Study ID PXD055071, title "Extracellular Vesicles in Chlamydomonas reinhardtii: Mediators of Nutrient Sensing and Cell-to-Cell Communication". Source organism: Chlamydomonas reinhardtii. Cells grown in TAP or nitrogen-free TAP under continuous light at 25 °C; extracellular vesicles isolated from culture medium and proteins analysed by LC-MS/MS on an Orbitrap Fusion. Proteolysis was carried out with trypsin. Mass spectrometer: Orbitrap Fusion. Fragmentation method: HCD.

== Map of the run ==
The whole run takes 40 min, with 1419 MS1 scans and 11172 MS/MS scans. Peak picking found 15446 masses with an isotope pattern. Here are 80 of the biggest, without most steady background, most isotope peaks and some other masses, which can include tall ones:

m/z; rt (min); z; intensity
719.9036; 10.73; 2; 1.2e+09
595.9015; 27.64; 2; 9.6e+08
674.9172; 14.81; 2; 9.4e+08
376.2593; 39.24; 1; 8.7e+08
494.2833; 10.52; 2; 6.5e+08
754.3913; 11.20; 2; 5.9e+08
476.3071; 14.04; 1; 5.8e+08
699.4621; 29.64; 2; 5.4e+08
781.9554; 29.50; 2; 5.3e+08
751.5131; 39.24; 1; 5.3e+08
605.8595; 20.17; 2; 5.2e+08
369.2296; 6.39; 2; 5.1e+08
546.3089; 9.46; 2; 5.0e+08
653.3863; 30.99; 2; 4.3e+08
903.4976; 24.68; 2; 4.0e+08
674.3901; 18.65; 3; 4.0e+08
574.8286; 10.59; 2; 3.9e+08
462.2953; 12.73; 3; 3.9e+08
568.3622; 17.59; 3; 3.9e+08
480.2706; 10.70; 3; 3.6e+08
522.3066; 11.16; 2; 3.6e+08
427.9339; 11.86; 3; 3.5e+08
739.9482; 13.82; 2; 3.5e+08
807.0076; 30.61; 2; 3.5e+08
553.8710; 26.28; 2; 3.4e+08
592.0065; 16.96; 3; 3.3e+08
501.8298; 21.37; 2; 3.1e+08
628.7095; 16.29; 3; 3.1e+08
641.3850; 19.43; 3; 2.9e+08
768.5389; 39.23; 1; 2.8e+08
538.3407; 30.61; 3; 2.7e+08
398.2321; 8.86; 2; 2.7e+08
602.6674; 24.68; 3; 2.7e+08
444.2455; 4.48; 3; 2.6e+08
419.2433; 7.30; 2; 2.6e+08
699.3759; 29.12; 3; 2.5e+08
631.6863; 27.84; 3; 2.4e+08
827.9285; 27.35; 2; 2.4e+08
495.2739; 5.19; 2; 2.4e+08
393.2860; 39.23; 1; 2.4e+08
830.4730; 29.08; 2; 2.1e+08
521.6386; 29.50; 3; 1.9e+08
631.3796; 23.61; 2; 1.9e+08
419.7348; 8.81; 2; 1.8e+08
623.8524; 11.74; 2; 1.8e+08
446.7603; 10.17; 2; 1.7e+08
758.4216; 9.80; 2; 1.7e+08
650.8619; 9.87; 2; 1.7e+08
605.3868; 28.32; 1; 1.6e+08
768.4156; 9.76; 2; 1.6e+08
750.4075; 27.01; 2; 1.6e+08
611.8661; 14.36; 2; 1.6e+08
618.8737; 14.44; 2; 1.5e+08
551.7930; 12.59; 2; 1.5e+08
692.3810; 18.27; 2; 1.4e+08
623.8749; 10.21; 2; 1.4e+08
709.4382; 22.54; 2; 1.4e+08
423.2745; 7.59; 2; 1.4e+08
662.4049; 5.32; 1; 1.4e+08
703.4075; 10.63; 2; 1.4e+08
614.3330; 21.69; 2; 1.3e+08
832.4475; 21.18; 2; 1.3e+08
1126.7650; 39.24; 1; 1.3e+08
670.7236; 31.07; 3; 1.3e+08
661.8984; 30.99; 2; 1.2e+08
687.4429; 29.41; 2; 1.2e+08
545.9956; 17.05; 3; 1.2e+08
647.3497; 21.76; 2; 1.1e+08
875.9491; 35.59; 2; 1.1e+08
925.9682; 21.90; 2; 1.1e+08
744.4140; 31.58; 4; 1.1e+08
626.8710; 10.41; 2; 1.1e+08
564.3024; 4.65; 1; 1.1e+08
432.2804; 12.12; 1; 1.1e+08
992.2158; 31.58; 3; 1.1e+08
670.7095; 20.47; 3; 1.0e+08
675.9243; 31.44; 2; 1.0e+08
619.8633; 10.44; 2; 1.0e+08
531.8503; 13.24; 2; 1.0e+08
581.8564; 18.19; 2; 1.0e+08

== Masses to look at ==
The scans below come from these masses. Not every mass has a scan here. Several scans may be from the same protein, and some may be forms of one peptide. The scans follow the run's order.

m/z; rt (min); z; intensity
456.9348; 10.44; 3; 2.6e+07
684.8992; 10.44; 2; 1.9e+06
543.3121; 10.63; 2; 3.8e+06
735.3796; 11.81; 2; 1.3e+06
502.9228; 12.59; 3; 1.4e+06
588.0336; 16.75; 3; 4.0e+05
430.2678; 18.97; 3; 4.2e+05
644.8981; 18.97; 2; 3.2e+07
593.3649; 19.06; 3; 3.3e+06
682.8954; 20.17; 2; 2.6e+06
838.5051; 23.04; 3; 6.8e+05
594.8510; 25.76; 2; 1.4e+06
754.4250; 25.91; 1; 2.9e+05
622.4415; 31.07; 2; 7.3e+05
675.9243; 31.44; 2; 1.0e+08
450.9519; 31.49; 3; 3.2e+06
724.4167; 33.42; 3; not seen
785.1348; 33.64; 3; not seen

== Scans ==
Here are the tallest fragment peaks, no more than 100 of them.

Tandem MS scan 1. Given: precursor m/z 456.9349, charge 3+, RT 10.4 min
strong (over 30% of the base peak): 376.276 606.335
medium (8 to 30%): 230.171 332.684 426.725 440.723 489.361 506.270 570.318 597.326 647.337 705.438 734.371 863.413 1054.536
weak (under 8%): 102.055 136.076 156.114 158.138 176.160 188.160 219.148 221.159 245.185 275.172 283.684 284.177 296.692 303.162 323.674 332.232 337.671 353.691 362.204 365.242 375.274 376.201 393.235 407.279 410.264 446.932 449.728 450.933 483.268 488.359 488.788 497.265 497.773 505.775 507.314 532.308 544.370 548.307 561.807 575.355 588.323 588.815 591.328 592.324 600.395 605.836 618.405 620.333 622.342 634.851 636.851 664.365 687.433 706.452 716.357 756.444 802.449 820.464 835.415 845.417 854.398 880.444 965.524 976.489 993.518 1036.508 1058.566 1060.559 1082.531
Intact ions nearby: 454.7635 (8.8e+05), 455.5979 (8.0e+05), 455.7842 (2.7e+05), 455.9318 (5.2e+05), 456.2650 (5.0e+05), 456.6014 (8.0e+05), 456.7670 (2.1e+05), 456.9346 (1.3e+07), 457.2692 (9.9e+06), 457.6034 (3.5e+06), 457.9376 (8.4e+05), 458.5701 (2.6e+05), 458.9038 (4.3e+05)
Assignment: (tmt)-YRDSELK(tmt)
Conf.: 0.99
Peak annotations: y1 376.276, y2 489.361, y2^2 245.185, y3 618.405, y4 705.438, y5 820.464, y6^2 488.788, b1 393.235, b2^2 275.172, b3 664.365, b3^2 332.684, b4^2 376.201, b5 880.444, b5^2 440.723, b6 993.518, b6^2 497.265, y3-H2O 600.395, y4-H2O 687.433, y5-H2O 802.449, b2-NH3 532.308, b3-NH3 647.337, b4-NH3 734.371, b5-NH3 863.413, b6-NH3 976.489, a1 365.242, a6 965.524, prec-H2O^3 450.933, Imm-E 102.055, Imm-Y 136.076, cleaved tag 230.171

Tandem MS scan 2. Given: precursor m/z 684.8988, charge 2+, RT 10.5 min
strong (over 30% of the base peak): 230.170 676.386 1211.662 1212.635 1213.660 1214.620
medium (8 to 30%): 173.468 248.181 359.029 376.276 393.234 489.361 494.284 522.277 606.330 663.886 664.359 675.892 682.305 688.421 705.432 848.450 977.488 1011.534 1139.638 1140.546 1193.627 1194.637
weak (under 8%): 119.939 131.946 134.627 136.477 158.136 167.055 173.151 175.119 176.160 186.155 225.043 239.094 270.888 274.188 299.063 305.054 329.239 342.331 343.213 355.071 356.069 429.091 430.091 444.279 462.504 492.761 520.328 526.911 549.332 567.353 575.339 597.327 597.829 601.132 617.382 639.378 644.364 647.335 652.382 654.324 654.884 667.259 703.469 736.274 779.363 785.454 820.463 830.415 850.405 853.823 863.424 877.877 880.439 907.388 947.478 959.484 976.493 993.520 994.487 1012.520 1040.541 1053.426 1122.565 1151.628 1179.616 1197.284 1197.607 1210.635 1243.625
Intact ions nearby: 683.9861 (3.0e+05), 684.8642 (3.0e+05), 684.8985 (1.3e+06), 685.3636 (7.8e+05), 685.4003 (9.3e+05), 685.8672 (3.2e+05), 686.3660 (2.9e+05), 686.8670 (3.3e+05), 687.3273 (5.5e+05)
The same neutral mass as scan 1, in a different charge state and at about the same time. Recurring here: that scan's b1, b3, b5, b6, y1, y2, y4 and y5.
Assignment: (tmt)-YRDSELK(tmt)
Conf.: 0.90
Peak annotations: y1 376.276, y2 489.361, y4 705.432, y5 820.463, b1 393.234, b2 549.332, b3 664.359, b5 880.439, b6 993.520, b3-NH3 647.335, b6-NH3 976.493, prec-H2O^2 675.892, prec-NH3^2 676.386, cleaved tag 230.170

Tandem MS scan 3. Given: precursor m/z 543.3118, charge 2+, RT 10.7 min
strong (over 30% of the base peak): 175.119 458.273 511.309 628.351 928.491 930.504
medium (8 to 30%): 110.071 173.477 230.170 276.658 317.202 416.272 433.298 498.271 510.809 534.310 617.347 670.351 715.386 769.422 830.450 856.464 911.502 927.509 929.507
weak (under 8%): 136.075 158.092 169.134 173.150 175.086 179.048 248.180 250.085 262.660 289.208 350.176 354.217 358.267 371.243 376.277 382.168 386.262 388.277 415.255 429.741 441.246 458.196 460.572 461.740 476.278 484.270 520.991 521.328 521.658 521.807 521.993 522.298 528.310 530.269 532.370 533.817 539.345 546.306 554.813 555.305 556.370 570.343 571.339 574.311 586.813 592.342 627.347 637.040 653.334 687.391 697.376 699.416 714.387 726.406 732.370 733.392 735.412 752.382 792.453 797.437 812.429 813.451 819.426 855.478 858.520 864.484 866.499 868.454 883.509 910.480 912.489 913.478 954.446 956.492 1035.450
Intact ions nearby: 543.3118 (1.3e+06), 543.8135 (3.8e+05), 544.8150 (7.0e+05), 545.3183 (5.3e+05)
Assignment: (tmt)-SVPDSPVR
Conf.: 0.95
Peak annotations: y1 175.119, y3 371.243, y4 458.273, y6 670.351, y7 769.422, b1 317.202, b2 416.272, b4 628.351, b5 715.386, b6 812.429, b7 911.502, y1-NH3 158.092, y3-NH3 354.217, y4-NH3 441.246, y6-NH3 653.334, y7-NH3 752.382, b5-H2O 697.376, a1 289.208, a2 388.277, a5 687.391, a7 883.509, prec-H2O^2 534.310, cleaved tag 230.170

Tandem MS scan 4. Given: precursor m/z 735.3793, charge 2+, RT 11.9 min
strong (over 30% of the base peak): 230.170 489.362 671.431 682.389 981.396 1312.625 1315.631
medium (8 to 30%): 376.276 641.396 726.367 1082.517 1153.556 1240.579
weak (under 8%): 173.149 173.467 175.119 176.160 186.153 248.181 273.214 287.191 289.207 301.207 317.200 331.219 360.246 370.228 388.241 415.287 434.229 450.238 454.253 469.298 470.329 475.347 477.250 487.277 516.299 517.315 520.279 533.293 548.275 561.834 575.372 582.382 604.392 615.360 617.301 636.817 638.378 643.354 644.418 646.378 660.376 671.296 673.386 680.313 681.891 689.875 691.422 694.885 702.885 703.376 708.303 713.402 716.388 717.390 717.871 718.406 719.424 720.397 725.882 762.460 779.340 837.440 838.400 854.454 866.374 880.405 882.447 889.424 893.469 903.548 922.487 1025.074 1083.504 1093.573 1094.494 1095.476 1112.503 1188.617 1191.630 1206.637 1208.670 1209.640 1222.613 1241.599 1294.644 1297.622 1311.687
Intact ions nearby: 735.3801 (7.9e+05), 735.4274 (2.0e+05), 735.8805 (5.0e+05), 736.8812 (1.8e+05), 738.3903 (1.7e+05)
Assignment: (tmt)-SAC(cam)C(cam)ASDLK(tmt)
Conf.: 0.99
Peak annotations: y1 376.276, y2 489.362, y3 604.392, y4 691.422, y5 762.460, y6 922.487, y7 1082.517, y8 1153.556, b1 317.200, b2 388.241, b3 548.275, b4 708.303, b5 779.340, b6 866.374, b7 981.396, b8 1094.494, b2-H2O 370.228, a1 289.207, a2 360.246, a3 520.279, a4 680.313, prec-H2O^2 726.367, cleaved tag 230.170

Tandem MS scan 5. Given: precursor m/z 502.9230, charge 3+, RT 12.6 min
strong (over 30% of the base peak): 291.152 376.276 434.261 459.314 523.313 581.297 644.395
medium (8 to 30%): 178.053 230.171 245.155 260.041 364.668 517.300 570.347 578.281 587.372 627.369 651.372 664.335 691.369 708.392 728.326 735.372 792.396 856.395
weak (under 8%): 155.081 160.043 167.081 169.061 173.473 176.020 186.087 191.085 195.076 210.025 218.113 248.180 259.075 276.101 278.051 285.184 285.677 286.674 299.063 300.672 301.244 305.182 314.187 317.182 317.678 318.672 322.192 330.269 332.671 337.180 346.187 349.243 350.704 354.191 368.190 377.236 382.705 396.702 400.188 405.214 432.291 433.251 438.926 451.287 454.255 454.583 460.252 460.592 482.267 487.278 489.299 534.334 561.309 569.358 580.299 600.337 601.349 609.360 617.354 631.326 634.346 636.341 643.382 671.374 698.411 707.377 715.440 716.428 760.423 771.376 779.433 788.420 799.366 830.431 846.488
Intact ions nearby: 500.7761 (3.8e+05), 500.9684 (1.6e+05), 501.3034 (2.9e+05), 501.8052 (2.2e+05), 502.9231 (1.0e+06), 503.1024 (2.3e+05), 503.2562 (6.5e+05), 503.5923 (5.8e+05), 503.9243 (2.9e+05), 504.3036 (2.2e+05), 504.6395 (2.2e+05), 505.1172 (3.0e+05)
Assignment: (tmt)-FGMM(diox)AGQM(ox)K(tmt)
Conf.: 0.55
Competing matches: (tmt)-FGM(diox)MAGQM(ox)K(tmt) 0.30
The site of the modification is ambiguous.
Peak annotations, taking the likeliest candidate: y1 376.276, y2 523.313, y3 651.372, y4 708.392, y5 779.433, b1 377.236, b2 434.261, b4 728.326, b5 799.366, b6 856.395, y2-CH4SO 459.314, y3-CH4SO 587.372, y3-NH3 634.346, y3-NH3^2 317.678, y4-CH4SO 644.395, y4-NH3 691.369, y4-NH3^2 346.187, a1 349.243, a5 771.376, cleaved tag 230.171

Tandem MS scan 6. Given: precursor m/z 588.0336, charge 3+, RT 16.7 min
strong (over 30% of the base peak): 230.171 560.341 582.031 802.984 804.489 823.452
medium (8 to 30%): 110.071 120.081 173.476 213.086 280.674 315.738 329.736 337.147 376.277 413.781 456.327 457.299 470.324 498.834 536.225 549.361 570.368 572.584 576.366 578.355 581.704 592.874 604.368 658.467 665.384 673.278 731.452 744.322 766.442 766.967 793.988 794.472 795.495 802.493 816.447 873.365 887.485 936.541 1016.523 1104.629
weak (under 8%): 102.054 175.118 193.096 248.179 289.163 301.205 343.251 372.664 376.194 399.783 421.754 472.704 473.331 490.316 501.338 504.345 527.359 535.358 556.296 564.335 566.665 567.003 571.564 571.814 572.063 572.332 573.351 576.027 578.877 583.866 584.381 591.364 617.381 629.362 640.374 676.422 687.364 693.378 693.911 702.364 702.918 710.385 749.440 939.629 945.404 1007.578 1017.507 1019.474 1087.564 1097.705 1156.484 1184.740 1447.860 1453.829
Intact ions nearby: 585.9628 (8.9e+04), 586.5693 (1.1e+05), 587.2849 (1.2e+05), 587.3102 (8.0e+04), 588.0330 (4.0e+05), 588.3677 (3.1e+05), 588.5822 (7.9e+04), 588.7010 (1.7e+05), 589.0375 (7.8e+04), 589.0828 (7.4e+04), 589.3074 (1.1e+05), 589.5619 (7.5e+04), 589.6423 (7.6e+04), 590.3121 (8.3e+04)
Assignment: (tmt)-AK(tmt)PAIGTSW(ox)K(tmt)
Conf.: 0.90
Peak annotations: y1 376.277, y2 578.355, y3 665.384, y5 823.452, y6 936.541, y7 1007.578, y8 1104.629, y9^2 731.452, b1 301.205, b2 658.467, b2^2 329.736, b4^2 413.781, b5 939.629, b5^2 470.324, b6^2 498.834, b7 1097.705, b7^2 549.361, b8 1184.740, b8^2 592.874, b9^2 693.911, y2-H2O 560.341, b6-NH3^2 490.316, b8-H2O^2 583.866, prec-H2O^3 582.031, cleaved tag 230.171

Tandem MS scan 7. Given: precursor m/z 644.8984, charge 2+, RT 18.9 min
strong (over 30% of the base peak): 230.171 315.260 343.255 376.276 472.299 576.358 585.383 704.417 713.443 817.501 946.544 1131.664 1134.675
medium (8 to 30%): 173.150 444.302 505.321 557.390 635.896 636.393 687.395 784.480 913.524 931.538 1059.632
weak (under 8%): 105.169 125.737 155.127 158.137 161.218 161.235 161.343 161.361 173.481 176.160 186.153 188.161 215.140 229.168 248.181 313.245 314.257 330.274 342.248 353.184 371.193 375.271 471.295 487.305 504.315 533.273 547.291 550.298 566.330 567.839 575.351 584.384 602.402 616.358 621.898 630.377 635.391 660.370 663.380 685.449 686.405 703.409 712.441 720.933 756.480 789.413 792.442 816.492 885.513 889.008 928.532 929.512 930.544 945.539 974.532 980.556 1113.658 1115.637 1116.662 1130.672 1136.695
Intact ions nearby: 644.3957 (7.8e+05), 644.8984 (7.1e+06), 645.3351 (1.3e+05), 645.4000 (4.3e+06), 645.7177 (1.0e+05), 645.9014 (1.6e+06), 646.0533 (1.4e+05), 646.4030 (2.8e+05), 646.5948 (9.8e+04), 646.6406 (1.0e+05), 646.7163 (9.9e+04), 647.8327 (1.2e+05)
Assignment: (tmt)-IEIQAEK(tmt)
Conf.: 0.98
Peak annotations: y1 376.276, y2 505.321, y3 576.358, y4 704.417, y5 817.501, y6 946.544, b1 343.255, b2 472.299, b3 585.383, b4 713.443, b5 784.480, b6 913.524, y2-H2O 487.305, y4-H2O 686.405, y4-NH3 687.395, y6-H2O 928.532, y6-NH3 929.512, a1 315.260, a2 444.302, a3 557.390, a4 685.449, a5 756.480, prec-H2O^2 635.896, prec-NH3^2 636.393, int. EIQ-H2O 353.184, int. EIQ 371.193, cleaved tag 230.171

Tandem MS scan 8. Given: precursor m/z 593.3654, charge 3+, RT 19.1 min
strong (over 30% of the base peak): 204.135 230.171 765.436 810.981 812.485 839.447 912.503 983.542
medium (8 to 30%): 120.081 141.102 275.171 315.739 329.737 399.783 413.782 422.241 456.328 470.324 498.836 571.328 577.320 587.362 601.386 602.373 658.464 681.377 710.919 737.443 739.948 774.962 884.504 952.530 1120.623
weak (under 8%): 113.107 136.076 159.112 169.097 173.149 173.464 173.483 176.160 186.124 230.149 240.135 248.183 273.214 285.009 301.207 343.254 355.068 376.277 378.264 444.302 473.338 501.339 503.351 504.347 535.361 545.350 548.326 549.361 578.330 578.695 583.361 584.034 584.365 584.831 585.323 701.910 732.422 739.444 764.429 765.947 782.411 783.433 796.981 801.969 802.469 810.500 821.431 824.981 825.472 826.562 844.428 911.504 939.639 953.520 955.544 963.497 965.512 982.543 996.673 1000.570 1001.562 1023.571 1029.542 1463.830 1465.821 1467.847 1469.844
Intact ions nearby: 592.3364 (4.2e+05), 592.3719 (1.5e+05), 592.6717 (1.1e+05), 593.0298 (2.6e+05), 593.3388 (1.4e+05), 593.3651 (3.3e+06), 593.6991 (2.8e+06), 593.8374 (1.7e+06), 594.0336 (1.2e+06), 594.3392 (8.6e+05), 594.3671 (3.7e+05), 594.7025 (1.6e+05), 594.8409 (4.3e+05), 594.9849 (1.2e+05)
Against scan 6, this peptide measures about 16.00 Da heavier. The peaks in common include that scan's b2, b2^2, b4^2, b5, b5^2, b6^2, b7^2 and y1. Shifted by that mass, divided by the ion's charge: scan 6's b9^2 to 701.910, y3 to 681.377, y5 to 839.447, y6 to 952.530, y7 to 1023.571.
Assignment: (tmt)-AK(tmt)PAIGTSW(diox)K(tmt)
Conf.: 0.90
Peak annotations: y1 376.277, y3 681.377, y5 839.447, y6 952.530, y7 1023.571, y8 1120.623, y9^2 739.444, b1 301.207, b2 658.464, b2^2 329.737, b3^2 378.264, b4 826.562, b4^2 413.782, b5 939.639, b5^2 470.324, b6 996.673, b6^2 498.836, b7^2 549.361, b9^2 701.910, y2-NH3 577.320, y5-H2O 821.431, b8-NH3^2 584.365, a1 273.214, prec-H2O^3 587.362, cleaved tag 230.171, y9^2 isotope 739.948

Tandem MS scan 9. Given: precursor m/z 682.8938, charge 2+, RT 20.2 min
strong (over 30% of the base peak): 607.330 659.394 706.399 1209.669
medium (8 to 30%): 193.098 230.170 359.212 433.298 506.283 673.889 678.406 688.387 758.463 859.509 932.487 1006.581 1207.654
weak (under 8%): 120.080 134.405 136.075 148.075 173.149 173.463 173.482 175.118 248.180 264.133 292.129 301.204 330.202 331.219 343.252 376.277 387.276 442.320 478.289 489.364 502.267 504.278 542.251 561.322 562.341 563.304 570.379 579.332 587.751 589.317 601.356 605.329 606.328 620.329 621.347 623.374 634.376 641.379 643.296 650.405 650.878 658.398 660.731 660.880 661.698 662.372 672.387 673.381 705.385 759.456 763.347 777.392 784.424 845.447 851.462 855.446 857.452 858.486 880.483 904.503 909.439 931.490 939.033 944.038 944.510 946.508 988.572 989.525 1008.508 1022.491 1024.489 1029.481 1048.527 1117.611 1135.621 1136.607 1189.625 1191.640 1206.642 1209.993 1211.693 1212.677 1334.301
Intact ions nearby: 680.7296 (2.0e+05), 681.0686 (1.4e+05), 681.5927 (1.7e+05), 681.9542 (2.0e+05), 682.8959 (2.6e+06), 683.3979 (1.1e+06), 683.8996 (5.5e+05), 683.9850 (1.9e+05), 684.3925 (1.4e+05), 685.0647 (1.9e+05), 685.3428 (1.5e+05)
Assignment: (tmt)-EFTVPEGK(tmt)
Conf.: 0.99
Peak annotations: y1 376.277, y2 433.298, y3 562.341, y4 659.394, y4^2 330.202, y5 758.463, y6 859.509, y7 1006.581, b1 359.212, b2 506.283, b3 607.330, b4 706.399, b6 932.487, b7 989.525, y4-H2O 641.379, y7-H2O 988.572, b3-H2O 589.317, b4-H2O 688.387, a1 331.219, a2 478.289, a3 579.332, a4 678.406, a6 904.503, prec-H2O^2 673.889, Imm-F 120.080, cleaved tag 230.170

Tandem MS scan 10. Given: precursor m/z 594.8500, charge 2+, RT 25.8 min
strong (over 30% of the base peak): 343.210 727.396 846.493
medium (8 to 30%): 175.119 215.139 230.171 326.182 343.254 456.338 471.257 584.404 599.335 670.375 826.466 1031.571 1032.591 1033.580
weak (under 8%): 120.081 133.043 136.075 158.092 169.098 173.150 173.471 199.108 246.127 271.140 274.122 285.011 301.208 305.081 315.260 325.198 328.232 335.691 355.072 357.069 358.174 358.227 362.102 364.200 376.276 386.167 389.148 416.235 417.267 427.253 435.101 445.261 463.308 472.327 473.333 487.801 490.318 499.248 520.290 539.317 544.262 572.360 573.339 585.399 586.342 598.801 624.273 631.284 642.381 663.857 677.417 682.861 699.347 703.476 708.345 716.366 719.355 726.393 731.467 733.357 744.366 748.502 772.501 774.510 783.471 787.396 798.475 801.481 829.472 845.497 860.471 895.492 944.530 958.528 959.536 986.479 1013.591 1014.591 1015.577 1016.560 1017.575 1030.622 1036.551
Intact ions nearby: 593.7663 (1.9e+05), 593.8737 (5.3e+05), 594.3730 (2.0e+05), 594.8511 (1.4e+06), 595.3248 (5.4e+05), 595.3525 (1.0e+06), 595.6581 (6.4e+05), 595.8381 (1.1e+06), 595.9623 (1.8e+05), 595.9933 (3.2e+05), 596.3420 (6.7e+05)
Assignment: (tmt)-LLQFDPAR
Conf.: 0.55
Peak annotations: y1 175.119, y3 343.210, y6 733.357, b1 343.254, b2 456.338, b3 584.404, b4 731.467, b5 846.493, b7 1014.591, y1-NH3 158.092, y3-H2O 325.198, y3-NH3 326.182, b5-NH3 829.472, a1 315.260, a4 703.476, prec-NH3^2 586.342, int. PA 169.098, Imm-F 120.081, cleaved tag 230.171

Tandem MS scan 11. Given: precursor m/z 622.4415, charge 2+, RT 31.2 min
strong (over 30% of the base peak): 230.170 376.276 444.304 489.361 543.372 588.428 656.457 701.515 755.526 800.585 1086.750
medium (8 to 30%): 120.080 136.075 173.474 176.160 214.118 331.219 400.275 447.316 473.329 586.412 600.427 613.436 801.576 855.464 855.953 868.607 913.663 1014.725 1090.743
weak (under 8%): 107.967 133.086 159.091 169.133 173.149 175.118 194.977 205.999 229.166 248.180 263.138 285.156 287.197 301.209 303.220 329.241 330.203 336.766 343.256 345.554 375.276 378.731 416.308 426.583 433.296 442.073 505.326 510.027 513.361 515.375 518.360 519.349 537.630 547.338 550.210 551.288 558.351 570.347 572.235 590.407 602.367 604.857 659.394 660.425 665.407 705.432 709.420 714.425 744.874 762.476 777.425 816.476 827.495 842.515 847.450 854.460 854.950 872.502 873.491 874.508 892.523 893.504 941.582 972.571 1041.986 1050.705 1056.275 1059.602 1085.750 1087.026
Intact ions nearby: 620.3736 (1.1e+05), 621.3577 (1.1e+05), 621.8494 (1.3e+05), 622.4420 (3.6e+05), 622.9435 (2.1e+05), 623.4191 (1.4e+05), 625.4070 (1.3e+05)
Assignment: (tmt)-TLVIVLK(tmt)
Conf.: 0.99
Peak annotations: y1 376.276, y2 489.361, y3 588.428, y4 701.515, y5 800.585, y6 913.663, b1 331.219, b2 444.304, b3 543.372, b4 656.457, b5 755.526, b6 868.607, a2 416.308, a3 515.375, prec-H2O^2 613.436, cleaved tag 230.170

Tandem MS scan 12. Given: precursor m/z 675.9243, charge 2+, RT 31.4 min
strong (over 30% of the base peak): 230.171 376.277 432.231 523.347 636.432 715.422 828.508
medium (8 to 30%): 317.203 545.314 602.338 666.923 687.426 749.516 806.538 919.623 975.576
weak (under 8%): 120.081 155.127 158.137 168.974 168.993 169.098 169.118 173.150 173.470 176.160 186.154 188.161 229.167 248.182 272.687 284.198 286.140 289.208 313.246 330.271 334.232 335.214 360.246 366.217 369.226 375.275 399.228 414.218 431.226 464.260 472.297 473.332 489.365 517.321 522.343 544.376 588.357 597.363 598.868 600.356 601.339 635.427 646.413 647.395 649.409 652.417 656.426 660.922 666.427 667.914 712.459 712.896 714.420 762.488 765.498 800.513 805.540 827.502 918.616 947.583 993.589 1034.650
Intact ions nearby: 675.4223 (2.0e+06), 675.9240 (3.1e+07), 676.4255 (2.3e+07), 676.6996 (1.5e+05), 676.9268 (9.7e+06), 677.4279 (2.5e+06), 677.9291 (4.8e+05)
Assignment: (tmt)-SDLGLIFK(tmt)
Conf.: 0.99
Peak annotations: y1 376.277, y2 523.347, y3 636.432, y4 749.516, y5 806.538, y6 919.623, y7 1034.650, b1 317.203, b2 432.231, b3 545.314, b4 602.338, b5 715.422, b6 828.508, b7 975.576, b2-H2O 414.218, a1 289.208, a3 517.321, a5 687.426, a6 800.513, a7 947.583, prec-H2O^2 666.923, int. LGL 284.198, int. DLG 286.140, int. DLGL 399.228, Imm-F 120.081, cleaved tag 230.171

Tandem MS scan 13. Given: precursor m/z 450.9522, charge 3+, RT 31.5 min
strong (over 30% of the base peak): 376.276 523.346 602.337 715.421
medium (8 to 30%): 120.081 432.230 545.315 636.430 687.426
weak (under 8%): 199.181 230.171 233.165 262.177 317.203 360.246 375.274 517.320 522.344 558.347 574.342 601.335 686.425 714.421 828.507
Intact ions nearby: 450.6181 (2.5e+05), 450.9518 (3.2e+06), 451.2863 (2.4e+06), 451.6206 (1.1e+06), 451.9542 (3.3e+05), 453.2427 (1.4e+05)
The same neutral mass as scan 12, at another charge and at about the same time. The peaks in common include scan 12's b2, b3, b4, b5, b6, y1, y2 and y3.
Assignment: (tmt)-SDLGLIFK(tmt)
Conf.: 0.99
Peak annotations: y1 376.276, y2 523.346, y2^2 262.177, y3 636.430, b1 317.203, b2 432.230, b3 545.315, b4 602.337, b5 715.421, b6 828.507, a3 517.320, a4 574.342, a5 687.426, Imm-F 120.081, cleaved tag 230.171

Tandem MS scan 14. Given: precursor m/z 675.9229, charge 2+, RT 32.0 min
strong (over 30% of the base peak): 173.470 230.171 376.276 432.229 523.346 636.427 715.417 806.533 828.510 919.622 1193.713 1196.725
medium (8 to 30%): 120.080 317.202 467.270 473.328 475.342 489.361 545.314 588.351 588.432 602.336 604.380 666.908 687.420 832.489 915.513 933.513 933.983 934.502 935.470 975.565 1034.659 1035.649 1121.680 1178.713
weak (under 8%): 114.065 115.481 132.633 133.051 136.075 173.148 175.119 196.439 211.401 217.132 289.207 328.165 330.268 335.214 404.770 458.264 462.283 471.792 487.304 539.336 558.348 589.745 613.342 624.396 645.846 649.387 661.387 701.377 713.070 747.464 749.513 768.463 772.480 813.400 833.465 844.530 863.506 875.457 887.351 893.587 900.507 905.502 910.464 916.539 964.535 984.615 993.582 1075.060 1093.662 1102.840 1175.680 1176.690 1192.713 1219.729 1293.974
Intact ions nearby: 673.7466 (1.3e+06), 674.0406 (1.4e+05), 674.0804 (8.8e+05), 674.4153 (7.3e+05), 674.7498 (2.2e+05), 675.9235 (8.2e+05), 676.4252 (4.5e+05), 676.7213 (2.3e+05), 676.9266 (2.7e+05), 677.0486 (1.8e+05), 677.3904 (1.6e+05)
Same precursor as scan 12. The peaks in common include that scan's b7, y1, y2, y3, y4, y5, y6 and y7.
Assignment: (tmt)-SDLGLIFK(tmt)
Conf.: 0.99
Peak annotations: y1 376.276, y2 523.346, y3 636.427, y4 749.513, y5 806.533, y6 919.622, y7 1034.659, b1 317.202, b2 432.229, b3 545.314, b4 602.336, b5 715.417, b6 828.510, b7 975.565, a1 289.207, a5 687.420, Imm-F 120.080, cleaved tag 230.171

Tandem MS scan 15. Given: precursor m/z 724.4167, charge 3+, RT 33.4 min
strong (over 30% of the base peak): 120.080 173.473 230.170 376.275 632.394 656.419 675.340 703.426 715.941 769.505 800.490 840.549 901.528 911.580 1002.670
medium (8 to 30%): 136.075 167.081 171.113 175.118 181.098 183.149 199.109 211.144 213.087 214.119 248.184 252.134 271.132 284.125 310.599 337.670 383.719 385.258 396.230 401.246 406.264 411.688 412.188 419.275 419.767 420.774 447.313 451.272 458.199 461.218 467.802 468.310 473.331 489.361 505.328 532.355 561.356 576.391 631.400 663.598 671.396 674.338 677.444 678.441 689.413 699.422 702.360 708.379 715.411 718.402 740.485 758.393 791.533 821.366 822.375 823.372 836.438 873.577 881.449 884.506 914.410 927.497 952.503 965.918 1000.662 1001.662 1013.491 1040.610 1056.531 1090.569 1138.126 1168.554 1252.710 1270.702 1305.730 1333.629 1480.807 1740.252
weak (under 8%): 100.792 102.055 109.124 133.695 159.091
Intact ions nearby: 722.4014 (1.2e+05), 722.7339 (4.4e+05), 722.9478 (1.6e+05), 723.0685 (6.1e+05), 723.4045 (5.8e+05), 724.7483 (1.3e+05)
Assignment: (tmt)-LLAELAAETEPTAANAK(tmt)
Conf.: 0.99
Peak annotations: y1 376.275, y2 447.313, y3 561.356, y4 632.394, y5 703.426, y7 901.528, y7^2 451.272, b4 656.419, b5 769.505, b6 840.549, b7 911.580, b8 1040.610, b10 1270.702, y7-NH3 884.506, b10-H2O 1252.710, prec-H2O^3 718.402, Imm-E 102.055, cleaved tag 230.170

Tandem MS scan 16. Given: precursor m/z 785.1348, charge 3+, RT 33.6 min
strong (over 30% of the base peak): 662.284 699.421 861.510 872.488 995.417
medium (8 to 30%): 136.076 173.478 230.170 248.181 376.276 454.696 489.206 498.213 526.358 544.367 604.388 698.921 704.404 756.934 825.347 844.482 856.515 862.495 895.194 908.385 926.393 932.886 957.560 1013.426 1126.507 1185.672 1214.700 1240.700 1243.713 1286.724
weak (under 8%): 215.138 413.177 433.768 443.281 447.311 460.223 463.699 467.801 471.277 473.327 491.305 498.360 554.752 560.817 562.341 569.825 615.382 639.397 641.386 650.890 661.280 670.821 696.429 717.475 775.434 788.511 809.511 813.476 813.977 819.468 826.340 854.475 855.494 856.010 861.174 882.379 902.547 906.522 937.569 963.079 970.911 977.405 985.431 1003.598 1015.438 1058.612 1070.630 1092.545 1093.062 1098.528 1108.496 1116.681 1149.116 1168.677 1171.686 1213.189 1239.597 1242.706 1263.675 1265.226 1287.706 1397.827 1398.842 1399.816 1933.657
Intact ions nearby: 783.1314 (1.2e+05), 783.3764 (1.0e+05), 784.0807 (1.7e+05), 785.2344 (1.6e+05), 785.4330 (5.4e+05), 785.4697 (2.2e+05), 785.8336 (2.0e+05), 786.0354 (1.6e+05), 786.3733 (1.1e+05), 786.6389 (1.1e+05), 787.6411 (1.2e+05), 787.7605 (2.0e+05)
Assignment: (tmt)-GGVPVGIGANSVITNAIIDK(tmt)
Conf.: 0.90
Peak annotations: y1 376.276, y2 491.305, y3 604.388, y4 717.475, y5 788.511, y6 902.547, y7 1003.598, y8 1116.681, b3 443.281, b5 639.397, b6 696.429, b7 809.511, b9 937.569, y11-H2O 1398.842, y11-NH3 1399.816, cleaved tag 230.170

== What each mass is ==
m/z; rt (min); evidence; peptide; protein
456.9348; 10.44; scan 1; (tmt)-YRDSELK(tmt); Pherophorin domain-containing protein (A0A2K3CP83)
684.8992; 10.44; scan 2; (tmt)-YRDSELK(tmt); Pherophorin domain-containing protein (A0A2K3CP83)
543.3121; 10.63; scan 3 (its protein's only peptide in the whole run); (tmt)-SVPDSPVR; Eukaryotic translation initiation factor 5B (A0A2K3E0D8) (rests on one peptide)
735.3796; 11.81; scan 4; (tmt)-SAC(cam)C(cam)ASDLK(tmt); Pherophorin domain-containing protein (A0A2K3CP83)
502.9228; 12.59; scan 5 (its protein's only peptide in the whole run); (tmt)-FGMM(diox)AGQM(ox)K(tmt) (site uncertain); NAD(P)H dehydrogenase (quinone) (A8I0H0) (rests on one peptide)
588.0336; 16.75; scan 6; (tmt)-AK(tmt)PAIGTSW(ox)K(tmt); Pherophorin domain-containing protein (A0A2K3CP83)
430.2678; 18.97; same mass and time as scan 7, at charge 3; (tmt)-IEIQAEK(tmt); Pherophorin domain-containing protein (A0A2K3CP83)
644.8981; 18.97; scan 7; (tmt)-IEIQAEK(tmt); Pherophorin domain-containing protein (A0A2K3CP83)
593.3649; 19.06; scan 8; (tmt)-AK(tmt)PAIGTSW(diox)K(tmt); Pherophorin domain-containing protein (A0A2K3CP83)
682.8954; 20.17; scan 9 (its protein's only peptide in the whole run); (tmt)-EFTVPEGK(tmt); Uncharacterized protein (A0A2K3DUK2) (rests on one peptide)
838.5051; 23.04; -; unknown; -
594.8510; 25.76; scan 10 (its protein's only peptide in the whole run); (tmt)-LLQFDPAR (uncertain); Protein kinase domain-containing protein (A0A2K3D4S2), if the peptide is right (rests on one peptide)
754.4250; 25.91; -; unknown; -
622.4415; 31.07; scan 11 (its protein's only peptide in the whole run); (tmt)-TLVIVLK(tmt); rps18 (rests on one peptide)
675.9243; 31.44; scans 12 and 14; (tmt)-SDLGLIFK(tmt); Pherophorin domain-containing protein (A0A2K3CP83)
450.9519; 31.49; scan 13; (tmt)-SDLGLIFK(tmt); Pherophorin domain-containing protein (A0A2K3CP83)
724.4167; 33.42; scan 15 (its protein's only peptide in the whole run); (tmt)-LLAELAAETEPTAANAK(tmt); Glutamate-rich WD repeat-containing protein 1 (A0A2K3CQJ9) (rests on one peptide)
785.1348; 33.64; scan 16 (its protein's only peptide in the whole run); (tmt)-GGVPVGIGANSVITNAIIDK(tmt); Glucose-1-phosphate adenylyltransferase (A0A2K3CZF3) (rests on one peptide)

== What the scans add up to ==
- Scans 1, 2, 4, 6, 7, 8, 12, 13 and 14: 5 peptides of Pherophorin domain-containing protein (CHLRE_17g705500v5, A0A2K3CP83). These scans cover residues 110-116, 395-401, 477-484, 675-684 and 787-795 of its 889 residues.